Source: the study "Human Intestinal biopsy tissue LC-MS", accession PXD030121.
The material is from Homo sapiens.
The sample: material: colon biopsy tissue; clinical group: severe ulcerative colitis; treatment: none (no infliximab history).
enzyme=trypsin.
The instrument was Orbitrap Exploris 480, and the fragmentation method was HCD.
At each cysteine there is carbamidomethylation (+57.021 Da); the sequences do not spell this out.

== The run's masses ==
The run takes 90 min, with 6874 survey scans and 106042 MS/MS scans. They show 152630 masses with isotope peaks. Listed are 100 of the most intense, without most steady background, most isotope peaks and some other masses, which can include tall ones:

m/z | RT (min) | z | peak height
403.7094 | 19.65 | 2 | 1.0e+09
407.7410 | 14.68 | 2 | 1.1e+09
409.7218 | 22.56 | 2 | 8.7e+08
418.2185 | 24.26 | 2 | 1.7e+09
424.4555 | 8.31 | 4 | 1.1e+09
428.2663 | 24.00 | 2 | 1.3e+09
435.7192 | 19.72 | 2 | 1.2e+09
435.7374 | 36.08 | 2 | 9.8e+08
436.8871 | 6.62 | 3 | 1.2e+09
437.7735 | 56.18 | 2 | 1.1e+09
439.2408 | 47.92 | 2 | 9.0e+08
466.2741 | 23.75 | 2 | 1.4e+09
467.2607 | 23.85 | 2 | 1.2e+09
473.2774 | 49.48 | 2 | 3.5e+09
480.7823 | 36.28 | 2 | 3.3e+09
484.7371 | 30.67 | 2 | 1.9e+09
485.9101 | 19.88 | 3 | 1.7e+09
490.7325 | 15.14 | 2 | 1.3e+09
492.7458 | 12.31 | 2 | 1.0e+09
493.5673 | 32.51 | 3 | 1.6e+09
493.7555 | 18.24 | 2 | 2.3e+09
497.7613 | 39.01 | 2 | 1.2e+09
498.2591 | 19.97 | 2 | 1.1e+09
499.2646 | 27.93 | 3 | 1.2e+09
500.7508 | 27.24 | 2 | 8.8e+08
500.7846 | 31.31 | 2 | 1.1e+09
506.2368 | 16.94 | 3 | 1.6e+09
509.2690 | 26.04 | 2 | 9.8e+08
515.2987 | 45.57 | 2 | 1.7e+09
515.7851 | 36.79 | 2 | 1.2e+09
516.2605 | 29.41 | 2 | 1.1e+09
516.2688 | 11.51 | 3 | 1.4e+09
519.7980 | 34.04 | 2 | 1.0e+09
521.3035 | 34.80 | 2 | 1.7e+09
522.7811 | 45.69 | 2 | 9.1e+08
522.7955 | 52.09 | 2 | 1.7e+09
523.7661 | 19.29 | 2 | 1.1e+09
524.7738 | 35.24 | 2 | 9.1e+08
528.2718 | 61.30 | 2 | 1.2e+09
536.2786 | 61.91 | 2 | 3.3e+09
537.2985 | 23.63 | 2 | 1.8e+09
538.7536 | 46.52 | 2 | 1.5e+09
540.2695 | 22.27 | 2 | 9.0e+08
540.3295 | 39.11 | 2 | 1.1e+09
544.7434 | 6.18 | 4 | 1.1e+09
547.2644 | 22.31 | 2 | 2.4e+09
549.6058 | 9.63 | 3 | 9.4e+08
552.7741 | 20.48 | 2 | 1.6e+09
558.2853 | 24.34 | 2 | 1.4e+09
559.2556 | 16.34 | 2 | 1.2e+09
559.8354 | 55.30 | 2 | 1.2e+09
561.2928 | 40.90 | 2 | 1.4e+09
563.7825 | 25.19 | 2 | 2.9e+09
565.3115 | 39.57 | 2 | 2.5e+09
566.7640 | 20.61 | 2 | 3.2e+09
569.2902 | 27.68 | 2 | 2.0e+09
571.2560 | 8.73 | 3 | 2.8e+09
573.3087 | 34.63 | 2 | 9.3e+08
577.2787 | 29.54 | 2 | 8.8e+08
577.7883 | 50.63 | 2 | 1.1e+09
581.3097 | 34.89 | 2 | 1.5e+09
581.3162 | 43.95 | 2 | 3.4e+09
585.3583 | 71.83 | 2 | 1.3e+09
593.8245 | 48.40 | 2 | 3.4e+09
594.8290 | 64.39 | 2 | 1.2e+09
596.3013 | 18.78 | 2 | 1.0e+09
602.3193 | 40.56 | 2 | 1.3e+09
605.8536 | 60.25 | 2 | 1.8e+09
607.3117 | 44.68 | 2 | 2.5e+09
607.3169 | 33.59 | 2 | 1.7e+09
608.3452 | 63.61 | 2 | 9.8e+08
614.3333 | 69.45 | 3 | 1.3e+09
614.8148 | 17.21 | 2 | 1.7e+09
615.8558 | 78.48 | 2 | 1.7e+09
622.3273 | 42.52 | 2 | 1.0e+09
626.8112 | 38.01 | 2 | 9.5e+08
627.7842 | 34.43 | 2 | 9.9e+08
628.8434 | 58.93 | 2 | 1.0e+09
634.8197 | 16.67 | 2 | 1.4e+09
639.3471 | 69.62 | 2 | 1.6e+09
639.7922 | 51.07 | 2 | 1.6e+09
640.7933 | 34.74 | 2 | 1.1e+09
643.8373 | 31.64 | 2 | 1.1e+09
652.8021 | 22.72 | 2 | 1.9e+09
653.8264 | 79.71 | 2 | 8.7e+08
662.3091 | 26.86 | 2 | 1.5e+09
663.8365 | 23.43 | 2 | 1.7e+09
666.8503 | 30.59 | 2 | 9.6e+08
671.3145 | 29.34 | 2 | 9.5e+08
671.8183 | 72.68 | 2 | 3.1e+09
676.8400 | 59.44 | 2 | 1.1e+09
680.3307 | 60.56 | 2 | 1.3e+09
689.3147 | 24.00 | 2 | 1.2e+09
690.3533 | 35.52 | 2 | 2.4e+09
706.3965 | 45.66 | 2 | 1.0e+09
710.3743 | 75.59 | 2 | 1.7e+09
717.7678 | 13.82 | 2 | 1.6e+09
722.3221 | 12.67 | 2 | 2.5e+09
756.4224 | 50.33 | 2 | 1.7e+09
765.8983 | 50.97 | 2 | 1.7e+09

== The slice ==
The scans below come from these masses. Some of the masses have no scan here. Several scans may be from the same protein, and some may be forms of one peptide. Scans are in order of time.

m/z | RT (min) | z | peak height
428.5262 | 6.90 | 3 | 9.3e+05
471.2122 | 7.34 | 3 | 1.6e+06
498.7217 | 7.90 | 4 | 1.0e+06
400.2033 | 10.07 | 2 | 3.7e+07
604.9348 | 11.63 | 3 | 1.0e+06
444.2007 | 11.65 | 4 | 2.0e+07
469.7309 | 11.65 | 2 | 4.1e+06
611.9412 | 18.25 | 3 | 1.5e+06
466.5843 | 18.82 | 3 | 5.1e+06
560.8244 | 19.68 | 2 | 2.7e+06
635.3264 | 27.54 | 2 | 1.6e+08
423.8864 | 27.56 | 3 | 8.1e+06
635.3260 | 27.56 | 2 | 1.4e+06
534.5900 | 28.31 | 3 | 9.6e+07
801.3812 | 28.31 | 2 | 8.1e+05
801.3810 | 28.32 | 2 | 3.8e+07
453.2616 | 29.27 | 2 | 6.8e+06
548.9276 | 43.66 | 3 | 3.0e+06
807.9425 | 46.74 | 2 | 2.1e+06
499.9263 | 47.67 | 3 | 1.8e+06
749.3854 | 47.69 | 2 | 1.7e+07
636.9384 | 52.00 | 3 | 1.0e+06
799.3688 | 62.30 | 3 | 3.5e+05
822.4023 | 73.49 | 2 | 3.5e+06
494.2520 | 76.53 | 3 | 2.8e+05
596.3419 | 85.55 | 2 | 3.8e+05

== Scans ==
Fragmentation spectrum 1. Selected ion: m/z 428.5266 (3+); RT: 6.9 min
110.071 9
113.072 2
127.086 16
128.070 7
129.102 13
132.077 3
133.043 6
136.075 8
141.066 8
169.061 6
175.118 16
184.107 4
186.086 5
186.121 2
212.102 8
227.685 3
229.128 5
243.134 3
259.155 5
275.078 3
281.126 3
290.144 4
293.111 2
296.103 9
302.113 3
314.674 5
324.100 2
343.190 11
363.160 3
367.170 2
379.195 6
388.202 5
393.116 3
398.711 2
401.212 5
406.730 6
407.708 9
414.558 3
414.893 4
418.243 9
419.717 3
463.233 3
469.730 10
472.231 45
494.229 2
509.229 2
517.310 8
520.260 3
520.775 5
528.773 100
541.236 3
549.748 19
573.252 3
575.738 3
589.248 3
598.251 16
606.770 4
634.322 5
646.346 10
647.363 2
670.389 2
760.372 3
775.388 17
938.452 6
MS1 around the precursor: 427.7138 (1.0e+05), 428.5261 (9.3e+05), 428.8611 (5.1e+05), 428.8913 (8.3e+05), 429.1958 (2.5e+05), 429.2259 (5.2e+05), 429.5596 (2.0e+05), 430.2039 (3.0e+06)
Marked peaks:
  549.748 y8^2
  775.388 y6
  175.118 y1
  598.251 y9-17^2
  469.730 y7^2
  646.346 y5
  418.243 y3
  517.310 y4
  136.075 imm(Y)
  169.061 b2-17
  133.043 imm(C(cam))
  379.195 y6-18^2
  938.452 y7
  388.202 y6^2
  401.212 y3-17
  186.086 b2
  259.155 y4^2
  314.674 y5-18^2
  290.144 y2
  606.770 y9^2
  541.236 y8-17^2
Candidates:
#1 ANCYEEVKDR | high

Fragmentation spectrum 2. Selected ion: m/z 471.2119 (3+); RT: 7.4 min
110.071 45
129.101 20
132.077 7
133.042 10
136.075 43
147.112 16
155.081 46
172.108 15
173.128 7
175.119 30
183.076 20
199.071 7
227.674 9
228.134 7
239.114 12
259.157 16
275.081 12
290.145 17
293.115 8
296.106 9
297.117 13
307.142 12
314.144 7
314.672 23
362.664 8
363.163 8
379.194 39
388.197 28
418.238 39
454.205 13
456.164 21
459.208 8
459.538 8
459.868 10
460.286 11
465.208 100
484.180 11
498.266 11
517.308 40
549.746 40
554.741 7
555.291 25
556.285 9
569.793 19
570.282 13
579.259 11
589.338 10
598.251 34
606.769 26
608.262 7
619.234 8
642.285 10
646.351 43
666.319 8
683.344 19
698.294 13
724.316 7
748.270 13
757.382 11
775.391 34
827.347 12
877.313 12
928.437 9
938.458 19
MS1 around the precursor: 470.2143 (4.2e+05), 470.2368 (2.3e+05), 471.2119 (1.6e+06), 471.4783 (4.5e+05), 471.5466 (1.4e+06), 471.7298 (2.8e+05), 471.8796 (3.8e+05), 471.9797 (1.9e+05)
Compared with scan 1, this peptide measures about 128.06 Da heavier. Recurring here: scan 1's y4, y4^2, y5, y6, y6^2, y7, y8^2 and y9^2. Moved by the same mass: that scan's b2 to 314.144 (b3 here).
Marked peaks:
  465.208 precursor-18^3
  136.075 imm(Y)
  646.351 y5
  517.308 y4
  549.746 y8^2
  418.238 y3
  379.194 y6-18^2
  775.391 y6
  598.251 y9-17^2
  175.119 y1
  388.197 y6^2
  606.769 y9^2
  314.672 y5-18^2
  456.164 b4-18
  183.076 b2-17
  938.458 y7
  290.145 y2
  259.157 y4^2
  172.108 a2
  297.117 b3-17
  748.270 b6-18
  877.313 b7-18
  275.081 int(NC)
  757.382 y6-18
  133.042 imm(C(cam))
  642.285 y10^2
  619.234 b5-18
  314.144 b3
Candidates:
#1 QANCYEEVKDR | high

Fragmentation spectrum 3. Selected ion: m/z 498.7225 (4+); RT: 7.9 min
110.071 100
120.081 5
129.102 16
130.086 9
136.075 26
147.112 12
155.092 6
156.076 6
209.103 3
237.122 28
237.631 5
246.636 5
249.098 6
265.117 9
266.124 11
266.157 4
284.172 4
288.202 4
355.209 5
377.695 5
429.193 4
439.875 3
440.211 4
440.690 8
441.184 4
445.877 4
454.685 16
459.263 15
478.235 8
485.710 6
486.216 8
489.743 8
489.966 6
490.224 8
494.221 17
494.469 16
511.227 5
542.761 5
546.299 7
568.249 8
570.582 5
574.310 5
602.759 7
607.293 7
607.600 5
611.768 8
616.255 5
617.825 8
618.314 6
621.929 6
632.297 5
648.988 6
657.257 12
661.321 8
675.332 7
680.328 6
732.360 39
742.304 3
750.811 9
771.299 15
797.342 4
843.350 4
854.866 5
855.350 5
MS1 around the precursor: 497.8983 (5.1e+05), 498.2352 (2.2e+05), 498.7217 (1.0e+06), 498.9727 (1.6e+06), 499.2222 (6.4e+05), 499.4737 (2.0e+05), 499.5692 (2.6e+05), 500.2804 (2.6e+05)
Marked peaks:
  110.071 imm(H)
  136.075 imm(Y)
  494.221 precursor-18^4
  129.102 y1-18
  494.469 precursor-17^4
  454.685 b7^2
  771.299 b6
  147.112 y1
  657.257 b5
  266.124 b2
  750.811 b12^2
  130.086 y1-17
  568.249 b9^2
  486.216 y8^2
  611.768 b10^2
  602.759 b10-18^2
  607.293 y5
  249.098 b2-17
  120.081 imm(F)
  854.866 b14^2
  355.209 y3
  511.227 b8^2
  542.761 y9^2
  246.636 y4^2
  445.877 y11^3
  429.193 y7^2
  284.172 y2
  209.103 int(HA)
  742.304 b12-17^2
Candidates:
#1 HQEFDNHINSYDHAHK | high

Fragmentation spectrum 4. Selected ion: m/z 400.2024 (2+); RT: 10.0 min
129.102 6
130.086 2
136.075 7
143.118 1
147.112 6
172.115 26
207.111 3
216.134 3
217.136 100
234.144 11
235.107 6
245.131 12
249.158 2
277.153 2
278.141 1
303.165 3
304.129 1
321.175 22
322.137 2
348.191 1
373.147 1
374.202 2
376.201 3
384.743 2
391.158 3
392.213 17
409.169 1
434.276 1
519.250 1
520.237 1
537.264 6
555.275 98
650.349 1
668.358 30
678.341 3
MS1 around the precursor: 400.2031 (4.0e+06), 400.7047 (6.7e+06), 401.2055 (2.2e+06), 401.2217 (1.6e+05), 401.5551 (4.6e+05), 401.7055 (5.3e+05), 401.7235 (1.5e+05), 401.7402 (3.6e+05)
Marked peaks:
  217.136 a2
  555.275 y5
  668.358 y6
  321.175 y3
  392.213 y4
  245.131 b2
  234.144 y2
  136.075 imm(Y)
  537.264 y5-18
  147.112 y1
  129.102 y1-18
  235.107 int(YA)
  216.134 y2-18
  303.165 y3-18
  207.111 int(YA-28)
  130.086 y1-17
  374.202 y4-18
  277.153 int(IY)
  322.137 int(YAS)
  249.158 int(IY-28)
  304.129 int(YAS-18)
  348.191 int(IYA)
  409.169 int(YASS)
  650.349 y6-18
  278.141 y5^2
Candidates:
#1 MIYASSK | high

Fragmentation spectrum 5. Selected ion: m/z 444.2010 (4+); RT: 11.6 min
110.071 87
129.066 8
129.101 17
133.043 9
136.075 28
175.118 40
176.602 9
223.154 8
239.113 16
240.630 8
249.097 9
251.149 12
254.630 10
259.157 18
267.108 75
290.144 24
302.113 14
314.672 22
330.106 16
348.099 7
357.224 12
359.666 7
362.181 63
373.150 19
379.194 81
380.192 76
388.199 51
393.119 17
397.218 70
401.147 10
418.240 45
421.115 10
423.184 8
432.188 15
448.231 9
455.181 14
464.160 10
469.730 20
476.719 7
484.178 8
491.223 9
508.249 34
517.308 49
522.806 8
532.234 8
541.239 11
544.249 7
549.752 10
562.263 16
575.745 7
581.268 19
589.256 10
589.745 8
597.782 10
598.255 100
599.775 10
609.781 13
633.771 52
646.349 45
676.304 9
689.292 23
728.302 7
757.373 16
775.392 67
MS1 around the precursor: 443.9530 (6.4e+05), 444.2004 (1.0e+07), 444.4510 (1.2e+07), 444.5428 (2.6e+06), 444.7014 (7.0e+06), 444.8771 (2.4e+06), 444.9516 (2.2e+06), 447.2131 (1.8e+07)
Relative to scan 2, this peptide measures about 362.16 Da heavier. Shared peaks include scan 2's y2, y3, y4, y4^2, y5, y6, y6^2 and y8^2. Moved by the same mass: scan 2's b3 to 676.304 (b6 here).
Marked peaks:
  598.255 y9^2
  110.071 imm(H)
  379.194 y6-18^2
  380.192 b3
  267.108 b2
  775.392 y6
  362.181 b3-18
  633.771 y10^2
  388.199 y6^2
  517.308 y4
  418.240 y3
  646.349 y5
  175.118 y1
  508.249 b4
  136.075 imm(Y)
  290.144 y2
  689.292 y11-17^2
  314.672 y5-18^2
  469.730 y7^2
  259.157 y4^2
  562.263 b5-17
  757.373 y6-18
  239.113 a2
  541.239 y8-17^2
  549.752 y8^2
  421.115 int(N(-17.03)CY)
  589.256 y9-18^2
  254.630 b4^2
  491.223 b4-17
  249.097 b2-18
  676.304 b6
  133.043 imm(C(cam))
  589.745 y9-17^2
Candidates:
#1 HELQAN(-17.03)CYEEVKDR | medium

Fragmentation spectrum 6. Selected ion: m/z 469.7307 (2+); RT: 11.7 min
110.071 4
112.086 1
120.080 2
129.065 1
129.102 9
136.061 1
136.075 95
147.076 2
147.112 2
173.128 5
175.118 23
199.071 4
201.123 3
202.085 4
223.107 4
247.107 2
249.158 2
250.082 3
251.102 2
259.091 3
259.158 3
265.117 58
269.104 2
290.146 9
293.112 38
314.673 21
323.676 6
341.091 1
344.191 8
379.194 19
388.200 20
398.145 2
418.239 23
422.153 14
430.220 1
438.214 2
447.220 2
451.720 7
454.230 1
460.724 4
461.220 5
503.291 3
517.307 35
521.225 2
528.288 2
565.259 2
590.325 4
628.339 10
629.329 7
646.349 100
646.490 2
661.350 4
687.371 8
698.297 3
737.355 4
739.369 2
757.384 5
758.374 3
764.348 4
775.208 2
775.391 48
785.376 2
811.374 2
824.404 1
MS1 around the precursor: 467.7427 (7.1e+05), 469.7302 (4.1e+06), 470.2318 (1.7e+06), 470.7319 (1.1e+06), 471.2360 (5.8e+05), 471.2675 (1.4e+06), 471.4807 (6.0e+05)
Relative to scan 1, this peptide measures about 345.11 Da lighter. The peaks in common include scan 1's y1, y2, y3, y4, y4^2, y5, y6 and y6^2.
Marked peaks:
  646.349 y5
  136.075 imm(Y)
  265.117 a2
  775.391 y6
  293.112 b2
  517.307 y4
  418.239 y3
  175.118 y1
  314.673 y5-18^2
  388.200 y6^2
  379.194 y6-18^2
  422.153 b3
  628.339 y5-18
  290.146 y2
  629.329 y5-17
  323.676 y5^2
  461.220 precursor-17^2
  757.384 y6-18
  460.724 precursor-18^2
  764.348 b6
  259.091 int(EE)
  259.158 y4^2
  521.225 b4
  112.086 imm(R-17)
Candidates:
#1 YEEVKDR | high

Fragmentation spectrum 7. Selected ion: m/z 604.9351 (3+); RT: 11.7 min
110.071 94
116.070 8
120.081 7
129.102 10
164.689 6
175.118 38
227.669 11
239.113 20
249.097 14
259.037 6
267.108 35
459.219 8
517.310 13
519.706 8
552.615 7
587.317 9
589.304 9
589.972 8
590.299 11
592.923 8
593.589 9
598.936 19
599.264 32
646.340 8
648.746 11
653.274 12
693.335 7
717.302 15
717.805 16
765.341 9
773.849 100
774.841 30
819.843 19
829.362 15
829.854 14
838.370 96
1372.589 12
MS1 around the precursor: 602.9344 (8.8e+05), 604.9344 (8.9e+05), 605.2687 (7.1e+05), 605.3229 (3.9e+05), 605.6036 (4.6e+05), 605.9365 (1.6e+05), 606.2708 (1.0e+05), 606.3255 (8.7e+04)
Compared with scan 2, this peptide measures about 401.17 Da heavier. Recurring here: scan 2's y1, y4 and y5.
Marked peaks:
  773.849 y12^2
  838.370 y13^2
  110.071 imm(H)
  175.118 y1
  267.108 b2
  599.264 precursor-17^3
  239.113 a2
  598.936 precursor-18^3
  819.843 b13^2
  717.805 y11^2 13C
  717.302 y11^2
  829.362 y13-18^2
  249.097 b2-18
  829.854 y13-17^2
  517.310 y4
  653.274 y10^2
  648.746 b10^2
  765.341 y12-17^2
  646.340 y5
  693.335 b6
Candidates:
#1 HELQANCYEEVKDR and a sodium ion in place of a proton (+21.982 Da), position not fixed by the fragments | fairly high

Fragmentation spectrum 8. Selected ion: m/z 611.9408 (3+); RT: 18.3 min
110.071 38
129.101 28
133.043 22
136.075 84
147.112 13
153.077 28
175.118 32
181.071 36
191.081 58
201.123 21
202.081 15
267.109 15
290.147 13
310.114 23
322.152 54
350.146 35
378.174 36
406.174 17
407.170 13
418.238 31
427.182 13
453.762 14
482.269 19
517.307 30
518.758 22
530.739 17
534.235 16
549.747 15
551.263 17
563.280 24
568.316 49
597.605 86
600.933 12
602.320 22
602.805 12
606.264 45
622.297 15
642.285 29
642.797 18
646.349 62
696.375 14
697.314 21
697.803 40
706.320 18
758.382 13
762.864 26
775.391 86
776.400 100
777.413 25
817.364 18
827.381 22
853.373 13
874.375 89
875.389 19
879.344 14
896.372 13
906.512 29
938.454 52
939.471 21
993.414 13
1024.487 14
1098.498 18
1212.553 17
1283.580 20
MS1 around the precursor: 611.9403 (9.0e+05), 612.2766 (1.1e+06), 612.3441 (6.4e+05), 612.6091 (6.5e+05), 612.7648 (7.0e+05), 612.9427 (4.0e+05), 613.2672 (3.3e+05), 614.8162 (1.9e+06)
Compared with scan 7, this peptide measures about 21.02 Da heavier. Recurring here: that scan's y1, y4 and y5.
Marked peaks:
  775.391 y6
  136.075 imm(Y)
  646.349 y5
  938.454 y7
  606.264 precursor-17^3
  697.803 y11-17^2
  110.071 imm(H)
  181.071 b1
  175.118 y1
  418.238 y3
  517.307 y4
  642.285 y10^2
  153.077 a1
  762.864 y12^2
  310.114 b2
  827.381 y13^2
  133.043 imm(C(cam))
  697.314 y11-18^2
  1283.580 y10
  706.320 y11^2
  1098.498 y8
  1212.553 y9
  551.263 b4
  534.235 b4-17
  549.747 y8^2
  622.297 b5
  879.344 b7-17
  290.147 y2
  758.382 y6-17
  896.372 b7
Candidates:
#1 (+43.01)-HELQANCYEEVKDR | fairly high

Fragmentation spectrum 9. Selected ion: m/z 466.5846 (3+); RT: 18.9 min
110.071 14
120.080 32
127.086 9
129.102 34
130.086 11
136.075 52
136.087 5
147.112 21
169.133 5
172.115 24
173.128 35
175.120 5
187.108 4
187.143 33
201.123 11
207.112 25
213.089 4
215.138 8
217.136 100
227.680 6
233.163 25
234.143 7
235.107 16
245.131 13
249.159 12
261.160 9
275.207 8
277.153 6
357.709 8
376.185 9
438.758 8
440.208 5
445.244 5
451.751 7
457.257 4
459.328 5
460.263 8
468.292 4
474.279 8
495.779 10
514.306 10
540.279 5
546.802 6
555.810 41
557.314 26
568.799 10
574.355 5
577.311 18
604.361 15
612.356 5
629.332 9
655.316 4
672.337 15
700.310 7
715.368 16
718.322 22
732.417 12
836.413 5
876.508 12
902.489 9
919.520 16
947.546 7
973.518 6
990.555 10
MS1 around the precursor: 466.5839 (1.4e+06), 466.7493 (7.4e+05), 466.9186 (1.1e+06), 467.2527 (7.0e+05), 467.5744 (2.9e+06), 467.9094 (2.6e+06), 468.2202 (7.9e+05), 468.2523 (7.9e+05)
Compared with scan 4, this peptide measures about 598.34 Da heavier. The peaks in common include that scan's b2 and y1. Shifted by that mass, divided by the ion's charge: scan 4's y3 to 919.520 (y8 here), y4 to 990.555 (y9 here), y5^2 to 577.311 (y10^2 here).
Marked peaks:
  217.136 a2
  136.075 imm(Y)
  129.102 y1-18
  147.112 y1
  577.311 y10^2
  919.520 y8
  245.131 b2
  130.086 y1-17
  568.799 y10-17^2
  990.555 y9
  495.779 y9^2
  902.489 y8-17
  275.207 y2
  460.263 y8^2
  451.751 y8-17^2
  574.355 y5
  459.328 y4
Candidates:
#1 MIYASSK(+43.01)DAIKK | fairly high

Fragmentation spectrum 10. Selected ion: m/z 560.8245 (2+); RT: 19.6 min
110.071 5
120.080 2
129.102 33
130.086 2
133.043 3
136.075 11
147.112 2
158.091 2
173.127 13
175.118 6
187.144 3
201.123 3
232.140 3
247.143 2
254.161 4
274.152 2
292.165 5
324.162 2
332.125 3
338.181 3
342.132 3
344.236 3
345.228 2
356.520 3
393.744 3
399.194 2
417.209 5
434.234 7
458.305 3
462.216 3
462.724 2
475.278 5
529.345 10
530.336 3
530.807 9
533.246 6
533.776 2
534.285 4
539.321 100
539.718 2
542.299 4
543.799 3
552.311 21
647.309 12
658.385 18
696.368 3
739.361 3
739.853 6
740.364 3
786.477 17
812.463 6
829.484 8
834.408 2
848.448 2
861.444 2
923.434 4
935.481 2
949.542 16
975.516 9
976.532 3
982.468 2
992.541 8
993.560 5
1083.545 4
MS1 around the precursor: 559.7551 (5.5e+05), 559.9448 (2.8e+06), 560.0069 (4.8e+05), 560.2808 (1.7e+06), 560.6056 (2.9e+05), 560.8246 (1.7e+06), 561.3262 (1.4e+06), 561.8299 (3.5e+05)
Marked peaks:
  552.311 precursor-17^2
  658.385 y6
  136.075 imm(Y)
  529.345 y5
  975.516 y8-17
  992.541 y8
  829.484 y7
  175.118 y1
  812.463 y7-17
  292.165 b2
  458.305 y4
  232.140 y2
  345.228 y3
  158.091 y1-17
  274.152 b2-18
Candidates:
#1 KYK(+43.01)EALLGR | fairly high

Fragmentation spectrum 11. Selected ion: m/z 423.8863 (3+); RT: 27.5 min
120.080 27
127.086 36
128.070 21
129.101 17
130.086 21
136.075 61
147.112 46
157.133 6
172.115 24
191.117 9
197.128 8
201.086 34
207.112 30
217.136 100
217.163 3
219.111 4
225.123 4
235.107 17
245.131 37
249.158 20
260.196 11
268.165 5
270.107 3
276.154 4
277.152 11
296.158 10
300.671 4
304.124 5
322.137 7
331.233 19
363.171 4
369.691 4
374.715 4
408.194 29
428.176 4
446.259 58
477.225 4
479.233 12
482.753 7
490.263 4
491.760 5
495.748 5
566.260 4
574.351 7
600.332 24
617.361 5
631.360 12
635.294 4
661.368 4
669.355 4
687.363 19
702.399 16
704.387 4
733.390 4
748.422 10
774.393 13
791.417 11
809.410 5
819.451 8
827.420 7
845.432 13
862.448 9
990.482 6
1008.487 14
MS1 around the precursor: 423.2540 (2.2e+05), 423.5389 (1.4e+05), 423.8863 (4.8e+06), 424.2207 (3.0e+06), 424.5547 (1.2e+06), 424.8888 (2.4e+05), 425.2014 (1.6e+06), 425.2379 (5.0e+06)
Compared with scan 9, this peptide measures about 128.09 Da lighter. Recurring here: that scan's b2 and y1. Moved by the same mass: that scan's y4 to 331.233 (y3 here), y5 to 446.259 (y4 here), y8 to 791.417 (y7 here), y9 to 862.448 (y8 here).
Marked peaks:
  217.136 a2
  136.075 imm(Y)
  446.259 y4
  147.112 y1
  245.131 b2
  207.112 int(YA-28)
  408.194 b3
  600.332 y5-17
  130.086 y1-17
  249.158 int(IY-28)
  331.233 y3
  687.363 y6-17
  235.107 int(YA)
  129.101 y1-18
  1008.487 y9-17
  774.393 y7-17
  845.432 y8-17
  479.233 b4
  260.196 y2
  791.417 y7
  277.152 int(IY)
  862.448 y8
  322.137 int(YAS)
  617.361 y5
  704.387 y6
  566.260 b5
  300.671 y5-17^2
Candidates:
#1 MIYASSK(+43.01)DAIK | fairly high

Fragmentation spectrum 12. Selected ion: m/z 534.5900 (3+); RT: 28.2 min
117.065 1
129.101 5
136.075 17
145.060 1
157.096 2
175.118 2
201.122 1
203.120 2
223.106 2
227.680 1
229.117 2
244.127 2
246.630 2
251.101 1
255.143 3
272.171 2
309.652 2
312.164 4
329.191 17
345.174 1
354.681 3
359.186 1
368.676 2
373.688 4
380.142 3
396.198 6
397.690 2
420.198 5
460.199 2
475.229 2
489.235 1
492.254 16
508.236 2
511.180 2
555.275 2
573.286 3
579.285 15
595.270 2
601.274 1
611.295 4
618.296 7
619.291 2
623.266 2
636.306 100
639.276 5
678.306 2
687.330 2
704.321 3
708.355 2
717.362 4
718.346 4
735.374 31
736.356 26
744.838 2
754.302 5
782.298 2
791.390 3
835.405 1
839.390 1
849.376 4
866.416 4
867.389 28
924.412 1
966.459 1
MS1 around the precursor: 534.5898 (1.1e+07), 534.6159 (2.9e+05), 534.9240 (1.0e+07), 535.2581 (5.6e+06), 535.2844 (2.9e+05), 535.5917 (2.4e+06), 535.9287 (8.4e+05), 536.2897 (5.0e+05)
Marked peaks:
  636.306 y6
  735.374 y7
  867.389 b7
  329.191 y3
  136.075 imm(Y)
  492.254 y4
  579.285 y5
  618.296 y6-18
  129.101 int(VG-28)
  849.376 b7-18
  312.164 y3-17
  717.362 y7-18
  866.416 y8
  380.142 int(TDY)
  573.286 b5
  255.143 y2-17
  309.652 y6-18^2
  272.171 y2
  223.106 int(SY-28)
  246.630 y4^2
  508.236 int(KTDY)
  175.118 y1
  744.838 y13^2
  368.676 b6^2
  244.127 int(DK)
  229.117 b2
  511.180 int(TDYM)
  475.229 y4-17
  460.199 int(DKTD)
  555.275 b5-18
  157.096 int(VG)
  687.330 y12^2
  145.060 int(GS)
  345.174 int(DKT)
  201.122 a2
  839.390 a7
  966.459 b8
  359.186 y7-18^2
  117.065 int(GS-28)
  251.101 int(SY)
Candidates:
#1 IDKTDYMVGSYGPR | high

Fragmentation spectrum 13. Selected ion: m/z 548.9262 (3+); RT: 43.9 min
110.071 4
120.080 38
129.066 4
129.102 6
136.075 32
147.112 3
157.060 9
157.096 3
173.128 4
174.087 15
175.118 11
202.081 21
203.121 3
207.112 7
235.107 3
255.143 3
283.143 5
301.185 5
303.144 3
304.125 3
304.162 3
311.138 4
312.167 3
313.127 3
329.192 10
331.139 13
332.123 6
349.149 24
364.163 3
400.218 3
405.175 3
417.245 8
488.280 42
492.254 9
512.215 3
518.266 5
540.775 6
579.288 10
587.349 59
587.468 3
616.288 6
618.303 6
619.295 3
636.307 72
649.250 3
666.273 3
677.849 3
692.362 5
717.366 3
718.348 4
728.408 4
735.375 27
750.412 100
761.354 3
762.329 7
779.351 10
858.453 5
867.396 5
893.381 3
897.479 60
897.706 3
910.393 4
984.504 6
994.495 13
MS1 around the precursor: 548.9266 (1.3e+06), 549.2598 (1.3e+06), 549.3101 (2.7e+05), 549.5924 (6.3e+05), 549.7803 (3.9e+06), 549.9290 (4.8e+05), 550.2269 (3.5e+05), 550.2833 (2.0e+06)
Compared with scan 12, the neutral mass is about 43.01 Da heavier. Recurring here: scan 12's y1, y3, y4, y5, y6 and y7. Shifted by that mass: scan 12's b5 to 616.288, b7 to 910.393.
Marked peaks:
  636.307 y6
  136.075 imm(Y)
  735.375 y7
  175.118 y1
  579.288 y5
  329.192 y3
  779.351 b6
  492.254 y4
  762.329 b6-17
  129.102 a1
  616.288 b5
  910.393 b7
  718.348 y7-17
  255.143 y2-17
  717.366 y7-18
  312.167 y3-17
  400.218 b3
  157.096 b1
  405.175 int(SYGP)
Candidates:
#1 (+43.01)-IDKTDYMVGSYGPR | low
#2 IDK(+43.01)TDYMVGSYGPR | very low
The peaks do not settle the modification site.

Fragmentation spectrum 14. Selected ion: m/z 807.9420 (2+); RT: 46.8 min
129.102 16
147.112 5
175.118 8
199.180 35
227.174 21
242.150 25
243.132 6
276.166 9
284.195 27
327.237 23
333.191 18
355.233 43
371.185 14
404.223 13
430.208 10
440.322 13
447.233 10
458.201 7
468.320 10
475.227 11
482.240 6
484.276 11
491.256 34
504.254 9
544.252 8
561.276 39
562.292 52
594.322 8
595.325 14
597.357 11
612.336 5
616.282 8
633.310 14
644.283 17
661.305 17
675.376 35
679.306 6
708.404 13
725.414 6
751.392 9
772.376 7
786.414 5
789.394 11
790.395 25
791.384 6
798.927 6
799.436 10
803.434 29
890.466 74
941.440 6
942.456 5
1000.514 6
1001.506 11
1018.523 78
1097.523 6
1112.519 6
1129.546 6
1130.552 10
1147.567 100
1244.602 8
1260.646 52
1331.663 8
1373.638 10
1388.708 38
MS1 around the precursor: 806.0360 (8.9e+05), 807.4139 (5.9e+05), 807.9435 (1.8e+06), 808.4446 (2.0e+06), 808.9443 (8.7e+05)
Marked peaks:
  1147.567 y11
  1018.523 y10
  890.466 y9
  562.292 y6
  1260.646 y12
  355.233 b4
  1388.708 y14
  675.376 y7
  199.180 a2
  491.256 y5
  803.434 y8
  284.195 b3
  242.150 int(QL)
  327.237 a4
  227.174 b2
  440.322 a5
  404.223 y4
  597.357 b6
  1001.506 y10-17
  468.320 b5
  276.166 y2
  751.392 y15^2
  175.118 y1
  1000.514 y10-18
  243.132 int(LE)
  725.414 b7
  1129.546 y11-18
  786.414 y8-17
Candidates:
#1 LLGALEQSQLASGATR | high

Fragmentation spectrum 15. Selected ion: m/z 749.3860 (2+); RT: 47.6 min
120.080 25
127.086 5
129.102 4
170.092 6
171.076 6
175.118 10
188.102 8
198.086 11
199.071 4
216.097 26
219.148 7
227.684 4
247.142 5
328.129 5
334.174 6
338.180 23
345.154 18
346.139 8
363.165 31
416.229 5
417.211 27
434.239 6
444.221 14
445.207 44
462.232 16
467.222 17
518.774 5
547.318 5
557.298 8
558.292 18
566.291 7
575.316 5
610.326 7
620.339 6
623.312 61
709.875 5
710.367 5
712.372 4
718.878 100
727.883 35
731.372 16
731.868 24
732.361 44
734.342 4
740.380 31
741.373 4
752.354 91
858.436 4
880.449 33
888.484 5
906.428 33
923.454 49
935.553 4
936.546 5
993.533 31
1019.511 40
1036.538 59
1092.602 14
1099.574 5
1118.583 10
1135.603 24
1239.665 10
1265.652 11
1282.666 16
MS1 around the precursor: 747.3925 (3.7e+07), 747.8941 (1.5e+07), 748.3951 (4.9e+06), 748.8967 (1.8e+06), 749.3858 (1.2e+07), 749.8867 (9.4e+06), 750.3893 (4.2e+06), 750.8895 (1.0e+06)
Marked peaks:
  752.354 y6
  623.312 y5
  1036.538 y8
  923.454 y7
  445.207 b4-17
  1019.511 y8-17
  906.428 y7-17
  363.165 b3
  740.380 precursor-18^2
  216.097 b2
  120.080 imm(F)
  1135.603 y9
  338.180 y2
  345.154 b3-18
  558.292 b5-17
  467.222 y3
  462.232 b4
  1282.666 y10
  444.221 b4-18
  1265.652 y10-17
  198.086 b2-18
  1118.583 y9-17
  175.118 y1
  188.102 a2
  346.139 b3-17
  219.148 int(FV-28)
  566.291 y4
  334.174 int(SFV)
  434.239 a4
  247.142 int(FV)
  575.316 b5
  518.774 y8^2
  547.318 a5
  734.342 y6-18
  858.436 b7-17
  199.071 b2-17
Candidates:
#1 QSFVLK(+43.01)EGVEYR | fairly high

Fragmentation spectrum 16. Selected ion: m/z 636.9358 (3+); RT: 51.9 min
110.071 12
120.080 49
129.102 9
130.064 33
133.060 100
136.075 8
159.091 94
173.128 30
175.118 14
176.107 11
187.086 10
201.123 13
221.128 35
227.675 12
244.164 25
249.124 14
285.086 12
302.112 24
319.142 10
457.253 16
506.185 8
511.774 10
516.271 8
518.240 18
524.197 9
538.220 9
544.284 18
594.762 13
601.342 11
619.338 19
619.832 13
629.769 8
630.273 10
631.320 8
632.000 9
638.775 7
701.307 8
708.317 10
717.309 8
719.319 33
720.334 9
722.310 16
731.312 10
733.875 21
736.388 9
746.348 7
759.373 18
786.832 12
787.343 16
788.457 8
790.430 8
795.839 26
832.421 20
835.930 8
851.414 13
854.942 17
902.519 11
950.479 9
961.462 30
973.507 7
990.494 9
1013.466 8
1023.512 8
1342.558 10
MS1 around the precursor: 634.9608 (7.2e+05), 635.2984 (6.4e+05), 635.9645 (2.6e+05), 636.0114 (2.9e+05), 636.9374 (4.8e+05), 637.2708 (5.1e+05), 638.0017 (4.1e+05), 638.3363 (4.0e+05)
Marked peaks:
  133.060 y1
  159.091 imm(W)
  120.080 imm(F)
  221.128 a2
  173.128 int(LS-28)
  795.839 b13^2
  302.112 y2-17
  722.310 b6
  249.124 b2
  594.762 b10^2
  201.123 int(LS)
  786.832 b13-18^2
  110.071 imm(H)
  319.142 y2
  731.312 b12^2
  630.273 b11-17^2 13C
  538.220 b9^2
  629.769 b11-17^2
Candidates:
#1 FTDDDKTDHLSWEWN | high

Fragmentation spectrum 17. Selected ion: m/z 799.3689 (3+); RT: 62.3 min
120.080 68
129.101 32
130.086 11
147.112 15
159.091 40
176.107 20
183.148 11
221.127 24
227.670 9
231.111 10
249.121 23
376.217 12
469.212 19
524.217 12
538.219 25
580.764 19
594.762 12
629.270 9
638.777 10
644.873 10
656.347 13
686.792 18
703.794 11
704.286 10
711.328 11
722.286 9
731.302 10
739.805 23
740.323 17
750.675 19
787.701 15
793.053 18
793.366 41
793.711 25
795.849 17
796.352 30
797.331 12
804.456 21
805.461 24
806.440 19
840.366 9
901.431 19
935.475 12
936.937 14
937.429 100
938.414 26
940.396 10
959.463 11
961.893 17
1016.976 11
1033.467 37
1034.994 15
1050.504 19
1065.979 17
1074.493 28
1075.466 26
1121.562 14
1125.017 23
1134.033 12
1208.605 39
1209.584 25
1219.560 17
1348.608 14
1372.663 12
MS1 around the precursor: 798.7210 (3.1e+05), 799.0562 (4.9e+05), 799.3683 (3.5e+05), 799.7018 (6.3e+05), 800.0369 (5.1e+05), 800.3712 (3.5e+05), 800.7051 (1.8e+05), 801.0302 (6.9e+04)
Against scan 16, the neutral mass is about 487.30 Da heavier. Shared peaks include that scan's b2, b9^2, b10^2 and b13^2. Shifted by that mass: scan 16's y2 to 806.440 (y6 here).
Marked peaks:
  120.080 imm(F)
  793.366 precursor-18^3
  159.091 imm(W)
  1208.605 y9
  129.101 y1-18
  796.352 b13^2 13C
  1074.493 y17^2
  538.219 b9^2
  793.711 precursor-17^3
  221.127 a2
  249.121 b2
  1125.017 y18^2
  806.440 y6
  961.893 b15^2
  795.849 b13^2
  1065.979 y17-17^2
  147.112 y1
  1121.562 y8
  594.762 b10^2
  935.475 y7
  130.086 y1-17
  959.463 y15^2
  1016.976 y16^2
  704.286 b6-18
  231.111 b2-18
  722.286 b6
  629.270 b11-18^2
Candidates:
#1 FTDDDKTDHLSWEW(+31.99)NLTIK | fairly high

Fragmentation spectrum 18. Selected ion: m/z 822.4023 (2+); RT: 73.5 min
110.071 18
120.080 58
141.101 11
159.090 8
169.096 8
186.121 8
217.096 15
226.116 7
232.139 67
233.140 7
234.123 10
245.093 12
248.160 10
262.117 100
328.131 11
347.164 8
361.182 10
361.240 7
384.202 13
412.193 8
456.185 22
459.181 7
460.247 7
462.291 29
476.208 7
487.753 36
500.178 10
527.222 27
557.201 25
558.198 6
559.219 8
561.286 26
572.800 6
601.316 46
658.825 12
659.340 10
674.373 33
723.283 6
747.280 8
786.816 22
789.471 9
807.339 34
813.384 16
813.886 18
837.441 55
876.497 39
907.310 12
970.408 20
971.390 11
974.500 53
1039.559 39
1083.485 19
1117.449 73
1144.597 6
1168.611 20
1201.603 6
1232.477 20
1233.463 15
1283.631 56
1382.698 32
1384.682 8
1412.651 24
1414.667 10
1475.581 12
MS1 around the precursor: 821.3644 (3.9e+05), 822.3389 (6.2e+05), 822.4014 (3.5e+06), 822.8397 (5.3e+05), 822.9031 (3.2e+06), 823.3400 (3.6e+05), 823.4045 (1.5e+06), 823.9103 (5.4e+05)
Marked peaks:
  262.117 b2
  120.080 imm(F)
  1283.631 y11
  876.497 y8
  1039.559 y9
  1382.698 y12
  462.291 y4
  1168.611 y10
  813.886 precursor-17^2
  245.093 b2-17
  361.182 b3
  248.160 y2
  234.123 a2
  789.471 y7
  476.208 b4
  361.240 y3
  459.181 b4-17
Candidates:
#1 FNVDEYSDLVTLTK | fairly high

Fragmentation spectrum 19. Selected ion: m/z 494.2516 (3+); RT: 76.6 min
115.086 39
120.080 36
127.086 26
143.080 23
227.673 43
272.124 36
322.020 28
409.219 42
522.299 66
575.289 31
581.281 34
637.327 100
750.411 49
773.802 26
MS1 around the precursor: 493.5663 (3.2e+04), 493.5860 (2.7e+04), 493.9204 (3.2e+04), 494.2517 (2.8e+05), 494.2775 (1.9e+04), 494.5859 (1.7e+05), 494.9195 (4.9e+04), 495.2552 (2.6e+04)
Marked peaks:
  637.327 y5
  522.299 y4
  750.411 y6
  409.219 y3
  115.086 a2
  120.080 imm(F)
  272.124 b3
  143.080 b2
Candidates:
#1 AAEMLSQLDLFSR | high

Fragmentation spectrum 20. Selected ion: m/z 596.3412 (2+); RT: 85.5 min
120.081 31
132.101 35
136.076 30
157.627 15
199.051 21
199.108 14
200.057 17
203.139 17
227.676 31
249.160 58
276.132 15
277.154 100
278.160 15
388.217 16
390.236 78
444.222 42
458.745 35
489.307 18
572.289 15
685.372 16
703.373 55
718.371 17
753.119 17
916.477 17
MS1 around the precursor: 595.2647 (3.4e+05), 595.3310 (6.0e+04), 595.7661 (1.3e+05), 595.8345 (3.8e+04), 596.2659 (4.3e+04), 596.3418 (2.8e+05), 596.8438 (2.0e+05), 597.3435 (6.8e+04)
Marked peaks:
  277.154 b2
  390.236 b3
  249.160 a2
  703.373 y7
  444.222 int(PAFQ)
  132.101 y1
  120.081 imm(F)
  136.076 imm(Y)
  489.307 b4
  203.139 y2
  388.217 y4
  276.132 int(FQ)
Candidates:
#1 YLLVPAFQGAL | high

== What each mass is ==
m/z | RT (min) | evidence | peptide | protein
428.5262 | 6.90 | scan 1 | ANCYEEVKDR | CFL1
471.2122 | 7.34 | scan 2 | QANCYEEVKDR | CFL1
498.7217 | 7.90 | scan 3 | HQEFDNHINSYDHAHK | GPATCH8 (or a close relative)
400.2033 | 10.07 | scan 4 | MIYASSK | CFL1 (or a close relative)
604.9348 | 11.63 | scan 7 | HELQANCYEEVKDR and a sodium ion in place of a proton (+21.982 Da), position not fixed by the fragments | CFL1
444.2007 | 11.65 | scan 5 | HELQAN(-17.03)CYEEVKDR (uncertain) | CFL1, if the peptide is right
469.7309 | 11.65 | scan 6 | YEEVKDR | CFL1
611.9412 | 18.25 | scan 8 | (+43.01)-HELQANCYEEVKDR | CFL1
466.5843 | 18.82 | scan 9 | MIYASSK(+43.01)DAIKK | CFL1 (or a close relative)
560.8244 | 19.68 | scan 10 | KYK(+43.01)EALLGR | ARHGDIA
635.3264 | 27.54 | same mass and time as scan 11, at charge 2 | MIYASSK(+43.01)DAIK | CFL1 (or a close relative)
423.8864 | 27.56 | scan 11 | MIYASSK(+43.01)DAIK | CFL1 (or a close relative)
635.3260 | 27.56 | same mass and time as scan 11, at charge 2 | MIYASSK(+43.01)DAIK | CFL1 (or a close relative)
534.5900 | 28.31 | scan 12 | IDKTDYMVGSYGPR | ARHGDIA
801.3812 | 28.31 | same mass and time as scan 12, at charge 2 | IDKTDYMVGSYGPR | ARHGDIA
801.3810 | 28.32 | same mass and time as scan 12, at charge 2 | IDKTDYMVGSYGPR | ARHGDIA
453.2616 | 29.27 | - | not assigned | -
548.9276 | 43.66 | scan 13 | (+43.01)-IDKTDYMVGSYGPR (site uncertain) | ARHGDIA
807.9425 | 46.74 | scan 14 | LLGALEQSQLASGATR | MYO15B
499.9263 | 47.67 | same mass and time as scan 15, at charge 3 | QSFVLK(+43.01)EGVEYR | ARHGDIA
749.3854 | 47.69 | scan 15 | QSFVLK(+43.01)EGVEYR | ARHGDIA
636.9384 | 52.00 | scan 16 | FTDDDKTDHLSWEWN | ARHGDIA
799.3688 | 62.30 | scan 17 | FTDDDKTDHLSWEW(+31.99)NLTIK | ARHGDIA
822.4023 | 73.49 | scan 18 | FNVDEYSDLVTLTK | -
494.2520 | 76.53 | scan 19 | AAEMLSQLDLFSR | IGBP1
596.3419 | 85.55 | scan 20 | YLLVPAFQGAL | IGBP1

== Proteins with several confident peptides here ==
- Scans 1, 2, 4, 6, 7, 8, 9 and 11: 7 peptides of Cofilin-1 (CFL1, P23528). These scans cover residues 115-126 and 133-146 of its 166 residues. 3 of the peptides could also come from a close relative. Scan 5 may belong here too.
- Scans 10, 12, 13, 15, 16 and 17: 5 peptides of Rho GDP-dissociation inhibitor 1 (ARHGDIA, P52565). These scans cover residues 50-58, 100-111, 139-152 and 181-199 of its 204 residues.
- Scans 19 and 20: 2 peptides of Immunoglobulin-binding protein 1 (IGBP1, P78318). These scans cover residues 52-64 and 78-88 of its 339 residues.